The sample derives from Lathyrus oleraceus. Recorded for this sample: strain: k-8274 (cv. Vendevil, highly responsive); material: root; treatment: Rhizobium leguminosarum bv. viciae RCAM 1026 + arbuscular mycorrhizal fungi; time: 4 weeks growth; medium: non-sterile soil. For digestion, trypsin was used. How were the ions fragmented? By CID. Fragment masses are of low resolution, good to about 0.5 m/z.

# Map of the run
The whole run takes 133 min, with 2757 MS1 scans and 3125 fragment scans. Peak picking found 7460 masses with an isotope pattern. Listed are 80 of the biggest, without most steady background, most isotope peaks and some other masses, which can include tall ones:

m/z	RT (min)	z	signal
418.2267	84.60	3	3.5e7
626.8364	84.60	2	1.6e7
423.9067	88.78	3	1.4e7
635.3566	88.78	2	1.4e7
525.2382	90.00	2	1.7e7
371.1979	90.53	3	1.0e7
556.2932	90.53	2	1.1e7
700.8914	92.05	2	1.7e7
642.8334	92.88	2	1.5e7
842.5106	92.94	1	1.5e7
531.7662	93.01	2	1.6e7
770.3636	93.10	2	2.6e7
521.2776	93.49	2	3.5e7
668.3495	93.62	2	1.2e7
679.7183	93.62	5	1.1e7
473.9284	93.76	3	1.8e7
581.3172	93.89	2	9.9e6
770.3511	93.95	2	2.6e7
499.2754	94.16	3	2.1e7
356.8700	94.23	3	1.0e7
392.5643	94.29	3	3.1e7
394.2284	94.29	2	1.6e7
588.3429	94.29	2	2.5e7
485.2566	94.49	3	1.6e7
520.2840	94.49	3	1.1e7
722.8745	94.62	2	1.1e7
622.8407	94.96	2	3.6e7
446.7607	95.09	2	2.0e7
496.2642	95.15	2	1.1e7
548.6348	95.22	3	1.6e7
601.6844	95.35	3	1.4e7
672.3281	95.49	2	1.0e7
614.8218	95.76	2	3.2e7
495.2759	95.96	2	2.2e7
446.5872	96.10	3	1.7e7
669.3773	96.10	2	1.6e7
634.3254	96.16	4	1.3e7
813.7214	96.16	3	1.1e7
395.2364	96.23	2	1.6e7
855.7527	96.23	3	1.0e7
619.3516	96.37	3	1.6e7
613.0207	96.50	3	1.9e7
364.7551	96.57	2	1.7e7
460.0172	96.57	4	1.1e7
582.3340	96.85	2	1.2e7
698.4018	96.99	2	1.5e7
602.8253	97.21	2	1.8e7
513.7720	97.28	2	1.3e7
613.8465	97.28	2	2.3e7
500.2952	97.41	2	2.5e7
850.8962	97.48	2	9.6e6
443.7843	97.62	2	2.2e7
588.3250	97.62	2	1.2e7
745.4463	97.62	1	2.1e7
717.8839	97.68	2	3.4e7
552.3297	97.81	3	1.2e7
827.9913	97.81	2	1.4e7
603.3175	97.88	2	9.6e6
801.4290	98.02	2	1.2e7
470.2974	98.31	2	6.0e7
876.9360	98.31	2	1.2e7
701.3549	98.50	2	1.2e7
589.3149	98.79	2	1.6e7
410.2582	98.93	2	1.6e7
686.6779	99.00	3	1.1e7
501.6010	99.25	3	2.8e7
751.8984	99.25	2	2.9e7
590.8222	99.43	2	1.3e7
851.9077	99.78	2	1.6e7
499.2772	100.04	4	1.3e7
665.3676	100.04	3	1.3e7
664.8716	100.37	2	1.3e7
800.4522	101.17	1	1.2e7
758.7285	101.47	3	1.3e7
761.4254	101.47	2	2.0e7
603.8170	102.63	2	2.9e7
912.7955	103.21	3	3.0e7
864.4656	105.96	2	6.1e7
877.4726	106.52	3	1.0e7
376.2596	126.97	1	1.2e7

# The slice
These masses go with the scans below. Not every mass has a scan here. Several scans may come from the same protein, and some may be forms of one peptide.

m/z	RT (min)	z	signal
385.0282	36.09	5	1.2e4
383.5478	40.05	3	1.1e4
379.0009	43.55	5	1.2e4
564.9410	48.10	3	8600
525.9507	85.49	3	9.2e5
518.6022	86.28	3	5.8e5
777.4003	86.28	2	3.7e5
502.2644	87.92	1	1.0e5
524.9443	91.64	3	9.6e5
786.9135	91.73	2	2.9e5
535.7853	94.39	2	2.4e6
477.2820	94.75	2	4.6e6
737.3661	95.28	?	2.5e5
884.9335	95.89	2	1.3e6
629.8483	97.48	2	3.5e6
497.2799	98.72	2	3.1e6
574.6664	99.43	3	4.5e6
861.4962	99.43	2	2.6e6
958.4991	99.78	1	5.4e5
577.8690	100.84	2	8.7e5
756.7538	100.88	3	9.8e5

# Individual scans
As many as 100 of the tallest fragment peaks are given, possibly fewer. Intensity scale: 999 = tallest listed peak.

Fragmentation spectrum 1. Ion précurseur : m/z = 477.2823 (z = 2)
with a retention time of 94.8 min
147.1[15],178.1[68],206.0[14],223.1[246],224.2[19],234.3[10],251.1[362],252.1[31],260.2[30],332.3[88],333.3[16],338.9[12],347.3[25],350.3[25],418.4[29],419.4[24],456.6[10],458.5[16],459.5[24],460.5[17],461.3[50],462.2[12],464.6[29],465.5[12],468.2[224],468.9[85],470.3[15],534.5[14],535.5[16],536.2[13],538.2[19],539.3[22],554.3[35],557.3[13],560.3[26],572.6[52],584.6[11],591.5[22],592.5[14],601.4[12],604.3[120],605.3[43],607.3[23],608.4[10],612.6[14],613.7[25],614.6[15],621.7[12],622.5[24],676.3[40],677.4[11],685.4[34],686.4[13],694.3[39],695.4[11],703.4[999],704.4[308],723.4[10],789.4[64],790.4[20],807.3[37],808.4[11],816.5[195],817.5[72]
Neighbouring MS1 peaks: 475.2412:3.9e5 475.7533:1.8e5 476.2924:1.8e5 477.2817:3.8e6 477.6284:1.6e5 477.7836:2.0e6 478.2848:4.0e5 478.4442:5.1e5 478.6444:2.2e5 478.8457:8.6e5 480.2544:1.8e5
Peptide: HIVWASIK [firm, 99%]
Protein: Isoflavone reductase (IFR, P52576)
Interpreted peaks:
260.2: y2
347.3: y3
604.3: y5
703.4: y6
816.5: y7
251.1: b2
350.3: b3
607.3: b5
694.3: b6
807.3: b7
685.4: y6-H2O
332.3: b3-H2O
676.3: b6-H2O
789.4: b7-H2O
223.1: a2
468.2: precursor-H2O 2+
605.3: y5 isotope
608.4: b5 isotope
677.4: b6-H2O isotope
686.4: y6-H2O isotope
695.4: b6 isotope
704.4: y6 isotope
790.4: b7-H2O isotope
808.4: b7 isotope
817.5: y7 isotope

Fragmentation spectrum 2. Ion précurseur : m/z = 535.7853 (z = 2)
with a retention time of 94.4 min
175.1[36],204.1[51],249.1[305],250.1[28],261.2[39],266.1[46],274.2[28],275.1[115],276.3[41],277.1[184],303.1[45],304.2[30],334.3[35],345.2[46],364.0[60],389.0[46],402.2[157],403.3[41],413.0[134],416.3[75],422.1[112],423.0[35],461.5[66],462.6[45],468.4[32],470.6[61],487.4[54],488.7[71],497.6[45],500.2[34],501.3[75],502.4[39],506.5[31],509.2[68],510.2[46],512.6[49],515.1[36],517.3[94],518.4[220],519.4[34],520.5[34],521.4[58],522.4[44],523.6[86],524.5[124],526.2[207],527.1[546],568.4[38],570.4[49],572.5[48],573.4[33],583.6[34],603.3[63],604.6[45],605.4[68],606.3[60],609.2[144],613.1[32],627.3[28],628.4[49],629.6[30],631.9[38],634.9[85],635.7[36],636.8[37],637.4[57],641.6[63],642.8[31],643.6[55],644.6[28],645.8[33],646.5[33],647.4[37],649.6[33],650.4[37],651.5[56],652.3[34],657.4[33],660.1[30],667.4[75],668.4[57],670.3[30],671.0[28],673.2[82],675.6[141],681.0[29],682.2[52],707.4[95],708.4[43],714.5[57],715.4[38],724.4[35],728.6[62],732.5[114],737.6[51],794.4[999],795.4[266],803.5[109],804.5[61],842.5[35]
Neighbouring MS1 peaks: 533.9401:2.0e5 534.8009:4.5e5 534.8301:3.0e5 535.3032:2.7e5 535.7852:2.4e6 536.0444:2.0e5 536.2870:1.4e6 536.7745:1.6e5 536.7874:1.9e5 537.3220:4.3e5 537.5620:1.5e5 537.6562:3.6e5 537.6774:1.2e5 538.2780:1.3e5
Peptide: YISYGALQR [firm, 99%]
Protein: Protein RALF-like 33 (KIW84_030540, A0A9D5AU34)
Interpreted peaks:
175.1: y1
303.1: y2
416.3: y3
487.4: y4
707.4: y6
794.4: y7
277.1: b2
509.2: b4-H2O
249.1: a2
527.1: precursor-H2O 2+
708.4: y6 isotope
795.4: y7 isotope

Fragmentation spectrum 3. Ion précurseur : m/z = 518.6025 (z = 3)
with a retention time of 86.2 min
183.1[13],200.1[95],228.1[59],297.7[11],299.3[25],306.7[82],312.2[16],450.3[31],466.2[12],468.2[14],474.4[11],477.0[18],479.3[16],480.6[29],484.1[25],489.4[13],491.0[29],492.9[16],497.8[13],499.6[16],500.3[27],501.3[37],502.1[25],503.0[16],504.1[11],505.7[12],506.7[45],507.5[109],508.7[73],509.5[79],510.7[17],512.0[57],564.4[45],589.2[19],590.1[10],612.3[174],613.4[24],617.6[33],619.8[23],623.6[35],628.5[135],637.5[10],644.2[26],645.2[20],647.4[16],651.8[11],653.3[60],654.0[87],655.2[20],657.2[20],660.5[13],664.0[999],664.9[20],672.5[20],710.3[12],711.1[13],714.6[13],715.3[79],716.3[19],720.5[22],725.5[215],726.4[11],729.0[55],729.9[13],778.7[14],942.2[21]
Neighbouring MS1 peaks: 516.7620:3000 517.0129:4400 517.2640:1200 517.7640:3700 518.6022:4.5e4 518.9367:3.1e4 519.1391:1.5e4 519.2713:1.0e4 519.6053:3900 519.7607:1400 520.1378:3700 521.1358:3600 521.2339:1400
Peptide: NLAQIDATDPPRDK [firm, 99%]
Protein: Isoflavone reductase (IFR, P52576)
Interpreted peaks:
612.3: y5
306.7: y5 2+
450.3: y8 2+
507.5: y9 2+
564.4: y10 2+
628.5: y11 2+
664.0: y12 2+
720.5: y13 2+
228.1: b2
299.3: b3
200.1: a2
613.4: y5 isotope

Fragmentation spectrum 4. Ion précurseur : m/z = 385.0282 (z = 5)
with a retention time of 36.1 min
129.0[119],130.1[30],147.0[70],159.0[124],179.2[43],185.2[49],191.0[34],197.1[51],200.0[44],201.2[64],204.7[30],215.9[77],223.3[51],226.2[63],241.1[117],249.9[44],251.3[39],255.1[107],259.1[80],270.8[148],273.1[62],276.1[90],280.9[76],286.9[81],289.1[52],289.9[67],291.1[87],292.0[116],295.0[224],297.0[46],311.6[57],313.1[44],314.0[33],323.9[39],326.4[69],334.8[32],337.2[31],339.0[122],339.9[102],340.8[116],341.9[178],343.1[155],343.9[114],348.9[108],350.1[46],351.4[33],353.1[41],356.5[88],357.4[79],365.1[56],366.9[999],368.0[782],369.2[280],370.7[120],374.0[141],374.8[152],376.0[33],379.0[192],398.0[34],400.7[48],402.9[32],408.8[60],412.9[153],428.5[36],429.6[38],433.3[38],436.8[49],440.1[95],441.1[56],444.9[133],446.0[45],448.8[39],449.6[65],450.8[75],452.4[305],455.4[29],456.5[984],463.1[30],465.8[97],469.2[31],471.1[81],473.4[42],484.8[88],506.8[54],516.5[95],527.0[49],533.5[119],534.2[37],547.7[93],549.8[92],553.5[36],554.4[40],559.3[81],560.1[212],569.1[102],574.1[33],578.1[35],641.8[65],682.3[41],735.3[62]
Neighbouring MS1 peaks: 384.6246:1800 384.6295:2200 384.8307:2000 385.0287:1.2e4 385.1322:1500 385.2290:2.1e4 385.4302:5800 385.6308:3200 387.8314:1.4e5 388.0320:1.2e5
Peptide: unknown

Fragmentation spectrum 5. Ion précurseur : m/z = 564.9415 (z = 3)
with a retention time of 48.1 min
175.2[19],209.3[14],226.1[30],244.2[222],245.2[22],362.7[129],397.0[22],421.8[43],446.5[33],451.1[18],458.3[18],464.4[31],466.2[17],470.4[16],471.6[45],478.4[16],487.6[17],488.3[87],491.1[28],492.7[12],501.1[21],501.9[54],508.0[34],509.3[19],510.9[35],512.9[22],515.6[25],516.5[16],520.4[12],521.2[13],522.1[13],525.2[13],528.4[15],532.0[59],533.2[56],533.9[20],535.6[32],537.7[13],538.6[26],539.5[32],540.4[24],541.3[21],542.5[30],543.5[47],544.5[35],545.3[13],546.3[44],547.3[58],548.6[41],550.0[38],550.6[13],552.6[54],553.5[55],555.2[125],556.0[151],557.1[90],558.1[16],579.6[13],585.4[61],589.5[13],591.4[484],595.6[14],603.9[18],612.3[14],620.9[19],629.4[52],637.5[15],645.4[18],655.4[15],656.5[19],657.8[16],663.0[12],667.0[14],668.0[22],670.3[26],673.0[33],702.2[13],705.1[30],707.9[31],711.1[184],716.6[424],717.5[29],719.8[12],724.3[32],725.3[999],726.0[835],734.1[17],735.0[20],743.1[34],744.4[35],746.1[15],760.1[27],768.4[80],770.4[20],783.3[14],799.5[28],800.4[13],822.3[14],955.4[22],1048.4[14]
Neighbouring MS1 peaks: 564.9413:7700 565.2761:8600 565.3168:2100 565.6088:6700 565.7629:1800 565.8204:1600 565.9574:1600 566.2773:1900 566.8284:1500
Peptide: HAQGFHNVEGEKDPK [good, 95%]
Protein: Phosphoglycerate mutase-like protein 1 (KIW84_050597, A0A9D4WK57)
Interpreted peaks:
244.2: y2
446.5: b8 2+
668.0: b12 2+
725.3: b13 2+
226.1: y2-H2O
716.6: b13-H2O 2+

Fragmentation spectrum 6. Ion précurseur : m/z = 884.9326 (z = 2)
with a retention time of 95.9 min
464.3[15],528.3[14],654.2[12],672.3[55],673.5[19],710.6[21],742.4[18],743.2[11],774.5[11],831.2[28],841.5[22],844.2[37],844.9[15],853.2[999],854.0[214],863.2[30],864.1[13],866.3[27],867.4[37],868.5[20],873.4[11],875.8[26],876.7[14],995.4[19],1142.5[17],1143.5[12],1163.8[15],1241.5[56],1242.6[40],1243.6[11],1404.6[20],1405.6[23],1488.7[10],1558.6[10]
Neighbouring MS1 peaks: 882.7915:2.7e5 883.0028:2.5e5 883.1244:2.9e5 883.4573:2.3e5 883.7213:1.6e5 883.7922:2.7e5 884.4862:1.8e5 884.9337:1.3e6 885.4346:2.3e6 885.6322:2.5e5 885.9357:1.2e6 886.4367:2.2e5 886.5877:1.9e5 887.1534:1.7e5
Peptide: [Acetyl]-ATAPTPREEFVYM[Oxidation]AK [good, 90%]
Protein: 14-3-3 domain-containing protein (KIW84_022222, A0A9D5B9N7)
Interpreted peaks:
866.3: b8
995.4: b9
1142.5: b10
1241.5: b11
1404.6: b12
875.8: precursor-H2O 2+
1143.5: b10 isotope
1242.6: b11 isotope
1405.6: b12 isotope

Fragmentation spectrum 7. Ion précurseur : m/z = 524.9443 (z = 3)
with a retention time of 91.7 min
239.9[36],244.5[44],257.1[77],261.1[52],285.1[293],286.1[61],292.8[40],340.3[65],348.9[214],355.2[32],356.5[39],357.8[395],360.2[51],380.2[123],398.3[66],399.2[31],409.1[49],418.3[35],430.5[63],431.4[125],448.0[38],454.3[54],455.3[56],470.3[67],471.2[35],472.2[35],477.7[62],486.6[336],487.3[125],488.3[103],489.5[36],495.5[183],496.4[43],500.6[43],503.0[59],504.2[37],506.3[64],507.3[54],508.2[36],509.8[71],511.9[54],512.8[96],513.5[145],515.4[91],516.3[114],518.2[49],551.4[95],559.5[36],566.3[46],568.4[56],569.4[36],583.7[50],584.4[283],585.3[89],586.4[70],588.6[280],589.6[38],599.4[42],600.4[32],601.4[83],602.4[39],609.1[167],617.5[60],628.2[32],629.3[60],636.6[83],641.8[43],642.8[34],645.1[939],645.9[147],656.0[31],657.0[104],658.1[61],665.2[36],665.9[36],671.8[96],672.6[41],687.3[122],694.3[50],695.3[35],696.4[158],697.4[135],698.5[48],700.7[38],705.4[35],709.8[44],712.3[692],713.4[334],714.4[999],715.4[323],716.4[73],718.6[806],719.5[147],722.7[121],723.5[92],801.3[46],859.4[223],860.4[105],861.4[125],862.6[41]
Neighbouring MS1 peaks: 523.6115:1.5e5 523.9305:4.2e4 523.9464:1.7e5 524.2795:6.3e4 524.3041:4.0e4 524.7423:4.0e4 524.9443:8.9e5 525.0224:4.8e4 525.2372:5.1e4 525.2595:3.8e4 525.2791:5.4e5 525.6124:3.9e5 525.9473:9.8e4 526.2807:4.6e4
Peptide: HFLGEQFPEKVNK [firm, 99%]
Protein: AB hydrolase-1 domain-containing protein (KIW84_057505, A0A9D4X193)
Interpreted peaks:
261.1: y2
360.2: y3
488.3: y4
714.4: y6
357.8: y6 2+
861.4: y7
431.4: y7 2+
495.5: y8 2+
588.6: y10 2+
645.1: y11 2+
718.6: y12 2+
285.1: b2
398.3: b3
455.3: b4
584.4: b5
712.3: b6
859.4: b7
657.0: b11 2+
696.4: y6-H2O
380.2: b3-H2O
257.1: a2
489.5: y4 isotope
585.3: b5 isotope
713.4: b6 isotope
715.4: y6 isotope
860.4: b7 isotope
862.6: y7 isotope

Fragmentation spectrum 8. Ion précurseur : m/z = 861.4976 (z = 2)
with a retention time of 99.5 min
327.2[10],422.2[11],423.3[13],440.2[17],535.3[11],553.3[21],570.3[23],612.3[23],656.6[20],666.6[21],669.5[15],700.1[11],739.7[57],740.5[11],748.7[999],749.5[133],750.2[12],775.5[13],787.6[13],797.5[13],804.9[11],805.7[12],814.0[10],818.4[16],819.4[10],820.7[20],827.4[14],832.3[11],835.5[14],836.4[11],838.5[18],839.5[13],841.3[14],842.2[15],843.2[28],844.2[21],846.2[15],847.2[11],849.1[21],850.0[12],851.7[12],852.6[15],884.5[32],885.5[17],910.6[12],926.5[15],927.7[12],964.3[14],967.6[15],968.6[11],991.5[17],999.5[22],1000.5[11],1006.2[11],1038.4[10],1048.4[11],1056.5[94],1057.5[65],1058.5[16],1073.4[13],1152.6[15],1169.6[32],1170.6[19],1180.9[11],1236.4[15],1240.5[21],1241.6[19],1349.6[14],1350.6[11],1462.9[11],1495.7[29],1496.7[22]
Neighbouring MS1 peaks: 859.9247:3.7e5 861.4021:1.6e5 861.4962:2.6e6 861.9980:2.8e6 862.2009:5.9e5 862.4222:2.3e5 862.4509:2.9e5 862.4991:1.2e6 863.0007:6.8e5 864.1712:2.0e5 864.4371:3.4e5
Peptide: LIPSAALGDSKVFYLK [firm, 99%]
Protein: 14-3-3 domain-containing protein (KIW84_022222, A0A9D5B9N7)
Interpreted peaks:
570.3: y4
884.5: y7
999.5: y8
1056.5: y9
1169.6: y10
1495.7: y14
748.7: y14 2+
553.3: b6
666.6: b7
885.5: y7 isotope
1000.5: y8 isotope
1057.5: y9 isotope
1170.6: y10 isotope
1496.7: y14 isotope

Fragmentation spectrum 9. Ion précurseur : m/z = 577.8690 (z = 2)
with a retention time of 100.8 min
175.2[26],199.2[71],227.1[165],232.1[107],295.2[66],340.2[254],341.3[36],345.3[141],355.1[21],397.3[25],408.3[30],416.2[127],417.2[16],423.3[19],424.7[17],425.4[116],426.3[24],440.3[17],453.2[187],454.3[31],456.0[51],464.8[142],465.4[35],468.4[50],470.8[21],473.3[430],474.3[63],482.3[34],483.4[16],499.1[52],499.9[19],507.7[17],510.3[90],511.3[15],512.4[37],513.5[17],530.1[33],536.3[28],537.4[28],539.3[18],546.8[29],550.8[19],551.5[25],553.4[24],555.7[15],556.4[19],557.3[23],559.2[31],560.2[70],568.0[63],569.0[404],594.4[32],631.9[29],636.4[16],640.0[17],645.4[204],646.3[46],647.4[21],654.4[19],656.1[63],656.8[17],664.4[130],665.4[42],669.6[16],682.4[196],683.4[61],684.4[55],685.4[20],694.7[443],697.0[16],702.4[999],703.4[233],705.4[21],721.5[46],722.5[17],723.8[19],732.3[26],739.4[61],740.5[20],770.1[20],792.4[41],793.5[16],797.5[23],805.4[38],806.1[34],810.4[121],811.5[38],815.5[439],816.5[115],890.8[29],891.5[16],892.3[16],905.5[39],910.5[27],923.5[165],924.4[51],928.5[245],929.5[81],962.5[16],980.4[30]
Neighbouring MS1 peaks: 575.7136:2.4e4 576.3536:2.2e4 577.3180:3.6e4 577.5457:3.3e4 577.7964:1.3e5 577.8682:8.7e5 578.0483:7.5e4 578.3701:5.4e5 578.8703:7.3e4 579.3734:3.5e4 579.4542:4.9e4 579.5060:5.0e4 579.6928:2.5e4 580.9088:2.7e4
Peptide: ILILGATGAIGR [firm, 99%]
Protein: Isoflavone reductase (IFR, P52576)
Interpreted peaks:
175.2: y1
232.1: y2
345.3: y3
416.2: y4
473.3: y5
645.4: y7
702.4: y8
815.5: y9
928.5: y10
464.8: y10 2+
227.1: b2
340.2: b3
453.2: b4
510.3: b5
682.4: b7
739.4: b8
810.4: b9
923.5: b10
557.3: y6-NH3
910.5: y10-H2O
664.4: b7-H2O
721.5: b8-H2O
792.4: b9-H2O
905.5: b10-H2O
199.2: a2
425.4: a4
482.3: a5
569.0: precursor-H2O 2+
417.2: y4 isotope
454.3: b4 isotope
474.3: y5 isotope
511.3: b5 isotope
646.3: y7 isotope
665.4: b7-H2O isotope
683.4: b7 isotope
703.4: y8 isotope
722.5: b8-H2O isotope
740.5: b8 isotope
793.5: b9-H2O isotope
811.5: b9 isotope
816.5: y9 isotope
924.4: b10 isotope
929.5: y10 isotope

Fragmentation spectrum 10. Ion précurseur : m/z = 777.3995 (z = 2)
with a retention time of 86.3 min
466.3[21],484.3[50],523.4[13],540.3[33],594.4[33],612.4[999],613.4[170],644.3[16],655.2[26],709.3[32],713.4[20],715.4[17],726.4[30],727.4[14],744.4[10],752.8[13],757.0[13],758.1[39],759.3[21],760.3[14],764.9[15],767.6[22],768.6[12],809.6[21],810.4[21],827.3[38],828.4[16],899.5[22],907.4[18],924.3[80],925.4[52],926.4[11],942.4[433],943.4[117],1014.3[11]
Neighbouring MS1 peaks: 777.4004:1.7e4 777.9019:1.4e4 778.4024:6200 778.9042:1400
Peptide: NLAQIDATDPPRDK [good, 90%]
Protein: Isoflavone reductase (IFR, P52576)
Interpreted peaks:
612.4: y5
899.5: y8
540.3: b5
655.2: b6
726.4: b7
827.3: b8
942.4: b9
594.4: y5-H2O
924.3: b9-H2O
613.4: y5 isotope
943.4: b9 isotope

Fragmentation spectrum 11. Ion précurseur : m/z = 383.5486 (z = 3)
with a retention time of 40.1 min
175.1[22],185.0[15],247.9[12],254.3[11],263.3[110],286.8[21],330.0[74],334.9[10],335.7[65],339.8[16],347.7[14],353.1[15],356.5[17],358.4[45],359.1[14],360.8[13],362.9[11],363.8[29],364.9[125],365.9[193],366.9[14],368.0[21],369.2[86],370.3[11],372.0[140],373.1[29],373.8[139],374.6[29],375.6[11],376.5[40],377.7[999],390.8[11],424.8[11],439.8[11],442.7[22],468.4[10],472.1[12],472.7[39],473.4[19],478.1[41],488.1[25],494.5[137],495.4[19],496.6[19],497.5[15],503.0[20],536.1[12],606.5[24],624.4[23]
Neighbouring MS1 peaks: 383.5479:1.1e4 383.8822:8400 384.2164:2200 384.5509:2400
Peptide: GSPRPERPPR [good, 90%]
Protein: RNA-binding protein cp31b (KIW84_041942, A0A9D4XD05)
Interpreted peaks:
175.1: y1
369.2: y3
263.3: y4 2+
503.0: y8 2+
364.9: y9 3+
624.4: b6
377.7: precursor-H2O 3+
370.3: y3 isotope

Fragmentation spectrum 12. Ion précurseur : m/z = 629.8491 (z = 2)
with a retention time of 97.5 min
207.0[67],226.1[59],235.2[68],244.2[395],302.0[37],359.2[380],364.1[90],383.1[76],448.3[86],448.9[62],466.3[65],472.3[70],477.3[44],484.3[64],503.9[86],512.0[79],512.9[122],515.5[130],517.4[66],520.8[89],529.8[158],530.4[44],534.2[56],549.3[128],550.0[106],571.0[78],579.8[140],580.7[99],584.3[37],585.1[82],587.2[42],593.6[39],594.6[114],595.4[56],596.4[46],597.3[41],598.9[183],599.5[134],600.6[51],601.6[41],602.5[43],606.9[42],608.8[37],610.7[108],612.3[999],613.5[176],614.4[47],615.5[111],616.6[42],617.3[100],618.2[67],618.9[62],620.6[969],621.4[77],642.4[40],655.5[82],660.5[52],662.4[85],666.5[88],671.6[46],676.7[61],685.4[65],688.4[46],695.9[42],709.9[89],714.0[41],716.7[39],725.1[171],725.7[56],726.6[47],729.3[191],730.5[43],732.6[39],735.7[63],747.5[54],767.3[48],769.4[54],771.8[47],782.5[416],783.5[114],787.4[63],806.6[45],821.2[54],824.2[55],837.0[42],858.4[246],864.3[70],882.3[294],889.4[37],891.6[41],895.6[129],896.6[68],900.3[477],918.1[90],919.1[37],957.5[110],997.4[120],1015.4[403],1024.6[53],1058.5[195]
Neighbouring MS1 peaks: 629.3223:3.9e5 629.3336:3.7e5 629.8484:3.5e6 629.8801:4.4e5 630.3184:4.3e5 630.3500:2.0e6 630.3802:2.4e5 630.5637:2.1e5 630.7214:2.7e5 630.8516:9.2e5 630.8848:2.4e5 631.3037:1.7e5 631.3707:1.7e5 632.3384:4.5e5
Peptide: SLTVESGLIDPK [firm, 99%]
Protein: AB hydrolase-1 domain-containing protein (KIW84_057505, A0A9D4X193)
Interpreted peaks:
244.2: y2
359.2: y3
472.3: y4
585.1: y5
642.4: y6
729.3: y7
858.4: y8
957.5: y9
1058.5: y10
529.8: y10 2+
302.0: b3
617.3: b6
787.4: b8
900.3: b9
1015.4: b10
226.1: y2-H2O
383.1: b4-H2O
769.4: b8-H2O
882.3: b9-H2O
997.4: b10-H2O
620.6: precursor-H2O 2+
730.5: y7 isotope

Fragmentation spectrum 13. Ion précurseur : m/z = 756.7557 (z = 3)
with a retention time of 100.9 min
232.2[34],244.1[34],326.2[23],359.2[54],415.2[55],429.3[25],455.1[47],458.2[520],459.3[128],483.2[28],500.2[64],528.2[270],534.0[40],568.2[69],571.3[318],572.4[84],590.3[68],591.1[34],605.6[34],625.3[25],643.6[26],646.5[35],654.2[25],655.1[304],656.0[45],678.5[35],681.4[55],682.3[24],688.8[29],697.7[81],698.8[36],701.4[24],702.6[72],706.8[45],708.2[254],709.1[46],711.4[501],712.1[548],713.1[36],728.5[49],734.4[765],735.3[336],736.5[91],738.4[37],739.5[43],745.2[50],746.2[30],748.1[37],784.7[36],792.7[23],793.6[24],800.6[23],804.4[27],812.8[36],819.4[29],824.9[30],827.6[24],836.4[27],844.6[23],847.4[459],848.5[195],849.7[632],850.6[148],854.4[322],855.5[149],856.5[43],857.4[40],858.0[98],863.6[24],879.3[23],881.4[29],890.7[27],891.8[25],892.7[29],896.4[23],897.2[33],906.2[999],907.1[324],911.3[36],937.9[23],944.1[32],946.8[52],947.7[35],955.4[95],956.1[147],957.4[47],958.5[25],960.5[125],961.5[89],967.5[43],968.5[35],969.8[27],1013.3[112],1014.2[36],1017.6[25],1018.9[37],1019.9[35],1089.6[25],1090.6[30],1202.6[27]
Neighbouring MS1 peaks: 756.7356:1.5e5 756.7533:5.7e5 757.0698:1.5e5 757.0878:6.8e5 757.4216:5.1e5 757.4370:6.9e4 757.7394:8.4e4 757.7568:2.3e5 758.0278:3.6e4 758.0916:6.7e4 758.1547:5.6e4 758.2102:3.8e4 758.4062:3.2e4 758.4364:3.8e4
Peptide: SGVVKHFVPDLEIIYIPEGR [good, 90%]
Protein: AB hydrolase-1 domain-containing protein (KIW84_057505, A0A9D4X193)
Interpreted peaks:
232.2: y2
458.2: y4
571.3: y5
734.4: y6
847.4: y7
960.5: y8
1089.6: y9
1202.6: y10
708.2: y12 2+
1013.3: y17 2+
244.1: b3
854.4: b8
655.1: b12 2+
711.4: b13 2+
849.7: b15 2+
906.2: b16 2+
738.4: b7-NH3
459.3: y4 isotope
572.4: y5 isotope
735.3: y6 isotope
848.5: y7 isotope
855.5: b8 isotope
961.5: y8 isotope

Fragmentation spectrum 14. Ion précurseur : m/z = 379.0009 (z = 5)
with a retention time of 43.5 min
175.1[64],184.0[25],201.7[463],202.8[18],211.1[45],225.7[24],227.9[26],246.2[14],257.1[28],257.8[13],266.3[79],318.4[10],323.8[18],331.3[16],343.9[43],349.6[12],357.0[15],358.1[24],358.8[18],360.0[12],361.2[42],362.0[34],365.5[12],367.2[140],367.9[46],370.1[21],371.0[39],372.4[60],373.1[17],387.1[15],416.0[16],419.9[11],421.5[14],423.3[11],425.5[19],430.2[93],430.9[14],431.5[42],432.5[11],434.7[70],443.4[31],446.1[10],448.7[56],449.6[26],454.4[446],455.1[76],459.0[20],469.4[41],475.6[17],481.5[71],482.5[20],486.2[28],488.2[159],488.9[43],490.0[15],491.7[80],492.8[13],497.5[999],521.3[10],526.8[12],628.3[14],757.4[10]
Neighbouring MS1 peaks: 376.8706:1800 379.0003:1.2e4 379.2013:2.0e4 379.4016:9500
Peptide: none found

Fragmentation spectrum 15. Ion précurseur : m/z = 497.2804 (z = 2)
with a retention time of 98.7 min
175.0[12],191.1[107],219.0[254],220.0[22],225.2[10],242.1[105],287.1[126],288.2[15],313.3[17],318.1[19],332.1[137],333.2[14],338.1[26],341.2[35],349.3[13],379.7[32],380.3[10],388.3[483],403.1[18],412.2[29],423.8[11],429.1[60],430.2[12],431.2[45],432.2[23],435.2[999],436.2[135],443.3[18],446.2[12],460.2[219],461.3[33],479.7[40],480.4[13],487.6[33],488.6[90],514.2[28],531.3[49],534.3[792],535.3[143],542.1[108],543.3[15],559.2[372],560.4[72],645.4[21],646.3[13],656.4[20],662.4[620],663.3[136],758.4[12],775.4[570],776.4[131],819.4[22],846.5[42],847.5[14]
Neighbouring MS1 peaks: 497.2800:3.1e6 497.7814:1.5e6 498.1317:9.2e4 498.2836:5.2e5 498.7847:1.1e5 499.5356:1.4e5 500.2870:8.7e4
Peptide: FALQVPYR [firm, 99%]
Protein: AB hydrolase-1 domain-containing protein (KIW84_057505, A0A9D4X193)
Interpreted peaks:
338.1: y2
435.2: y3
534.3: y4
662.4: y5
775.4: y6
388.3: y6 2+
846.5: y7
219.0: b2
332.1: b3
460.2: b4
559.2: b5
656.4: b6
819.4: b7
645.4: y5-NH3
191.1: a2
531.3: a5
436.2: y3 isotope
461.3: b4 isotope
535.3: y4 isotope
560.4: b5 isotope
663.3: y5 isotope
776.4: y6 isotope
847.5: y7 isotope

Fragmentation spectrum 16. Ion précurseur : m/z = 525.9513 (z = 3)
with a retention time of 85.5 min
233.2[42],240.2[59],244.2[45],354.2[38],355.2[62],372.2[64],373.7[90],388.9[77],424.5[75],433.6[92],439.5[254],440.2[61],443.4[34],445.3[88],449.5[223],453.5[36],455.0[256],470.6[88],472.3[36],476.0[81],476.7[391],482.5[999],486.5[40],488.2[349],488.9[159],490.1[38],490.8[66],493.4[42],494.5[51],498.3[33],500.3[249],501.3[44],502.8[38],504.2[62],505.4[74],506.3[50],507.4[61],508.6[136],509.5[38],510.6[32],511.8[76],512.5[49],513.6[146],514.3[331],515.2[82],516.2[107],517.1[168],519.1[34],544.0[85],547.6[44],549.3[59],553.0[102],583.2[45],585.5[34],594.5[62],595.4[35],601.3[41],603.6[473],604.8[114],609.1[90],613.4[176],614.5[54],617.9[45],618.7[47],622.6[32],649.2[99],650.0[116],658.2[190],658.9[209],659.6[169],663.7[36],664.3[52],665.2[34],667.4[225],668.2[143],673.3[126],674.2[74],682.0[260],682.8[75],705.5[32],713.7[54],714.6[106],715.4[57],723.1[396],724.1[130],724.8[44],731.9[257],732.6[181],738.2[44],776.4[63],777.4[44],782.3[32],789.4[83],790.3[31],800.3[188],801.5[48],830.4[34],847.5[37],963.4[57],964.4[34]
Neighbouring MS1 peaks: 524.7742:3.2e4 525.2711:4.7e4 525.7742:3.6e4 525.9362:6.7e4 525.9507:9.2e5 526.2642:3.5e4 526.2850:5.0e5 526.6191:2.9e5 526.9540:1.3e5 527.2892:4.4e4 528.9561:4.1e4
Peptide: [Acetyl]-AEQTEKAYLKQPK [firm, 99%]
Protein: Small ribosomal subunit protein uS17 (KIW84_060453, A0A9D5A586)
Interpreted peaks:
244.2: y2
372.2: y3
500.3: y4
613.4: y5
776.4: y6
847.5: y7
488.2: y8 2+
553.0: y9 2+
603.6: y10 2+
731.9: y12 2+
472.3: b4
601.3: b5
800.3: b7
963.4: b8
482.5: b8 2+
723.1: y12-H2O 2+
501.3: y4 isotope
614.5: y5 isotope
801.5: b7 isotope
964.4: b8 isotope

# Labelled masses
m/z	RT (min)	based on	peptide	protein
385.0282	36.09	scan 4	unlabelled	-
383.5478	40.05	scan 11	GSPRPERPPR	RNA-binding protein cp31b (A0A9D4XD05)
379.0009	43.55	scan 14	unlabelled	-
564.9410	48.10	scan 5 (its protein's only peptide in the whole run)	HAQGFHNVEGEKDPK	Phosphoglycerate mutase-like protein 1 (A0A9D4WK57) (rests on one peptide)
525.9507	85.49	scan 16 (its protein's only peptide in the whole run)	[Acetyl]-AEQTEKAYLKQPK	Small ribosomal subunit protein uS17 (A0A9D5A586) (rests on one peptide)
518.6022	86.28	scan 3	NLAQIDATDPPRDK	IFR
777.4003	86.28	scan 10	NLAQIDATDPPRDK	IFR
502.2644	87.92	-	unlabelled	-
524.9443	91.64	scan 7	HFLGEQFPEKVNK	AB hydrolase-1 domain-containing protein (A0A9D4X193)
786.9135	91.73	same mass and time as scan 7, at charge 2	HFLGEQFPEKVNK	AB hydrolase-1 domain-containing protein (A0A9D4X193)
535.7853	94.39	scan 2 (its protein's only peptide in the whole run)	YISYGALQR	Protein RALF-like 33 (A0A9D5AU34) (rests on one peptide)
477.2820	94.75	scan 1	HIVWASIK	IFR
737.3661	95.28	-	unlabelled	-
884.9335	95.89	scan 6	[Acetyl]-ATAPTPREEFVYM[Oxidation]AK	14-3-3 domain-containing protein (A0A9D5B9N7)
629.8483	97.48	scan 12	SLTVESGLIDPK	AB hydrolase-1 domain-containing protein (A0A9D4X193)
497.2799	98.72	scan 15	FALQVPYR	AB hydrolase-1 domain-containing protein (A0A9D4X193)
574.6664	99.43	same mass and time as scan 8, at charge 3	LIPSAALGDSKVFYLK	14-3-3 domain-containing protein (A0A9D5B9N7)
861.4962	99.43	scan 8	LIPSAALGDSKVFYLK	14-3-3 domain-containing protein (A0A9D5B9N7)
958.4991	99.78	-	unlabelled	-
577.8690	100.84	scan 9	ILILGATGAIGR	IFR
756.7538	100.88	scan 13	SGVVKHFVPDLEIIYIPEGR	AB hydrolase-1 domain-containing protein (A0A9D4X193)

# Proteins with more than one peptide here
- Scans 1, 3, 9 and 10: 3 peptides of Isoflavone reductase (IFR, P52576). These scans cover residues 7-26 and 173-186 of its 318 residues.
- Scans 6 and 8: 2 peptides of 14-3-3 domain-containing protein (KIW84_022222, A0A9D5B9N7). These scans cover residues 41-55 and 153-168 of its 300 residues.
- Scans 7, 12, 13 and 15: 4 peptides of AB hydrolase-1 domain-containing protein (KIW84_057505, A0A9D4X193). These scans cover residues 224-243 and 270-302 of its 313 residues.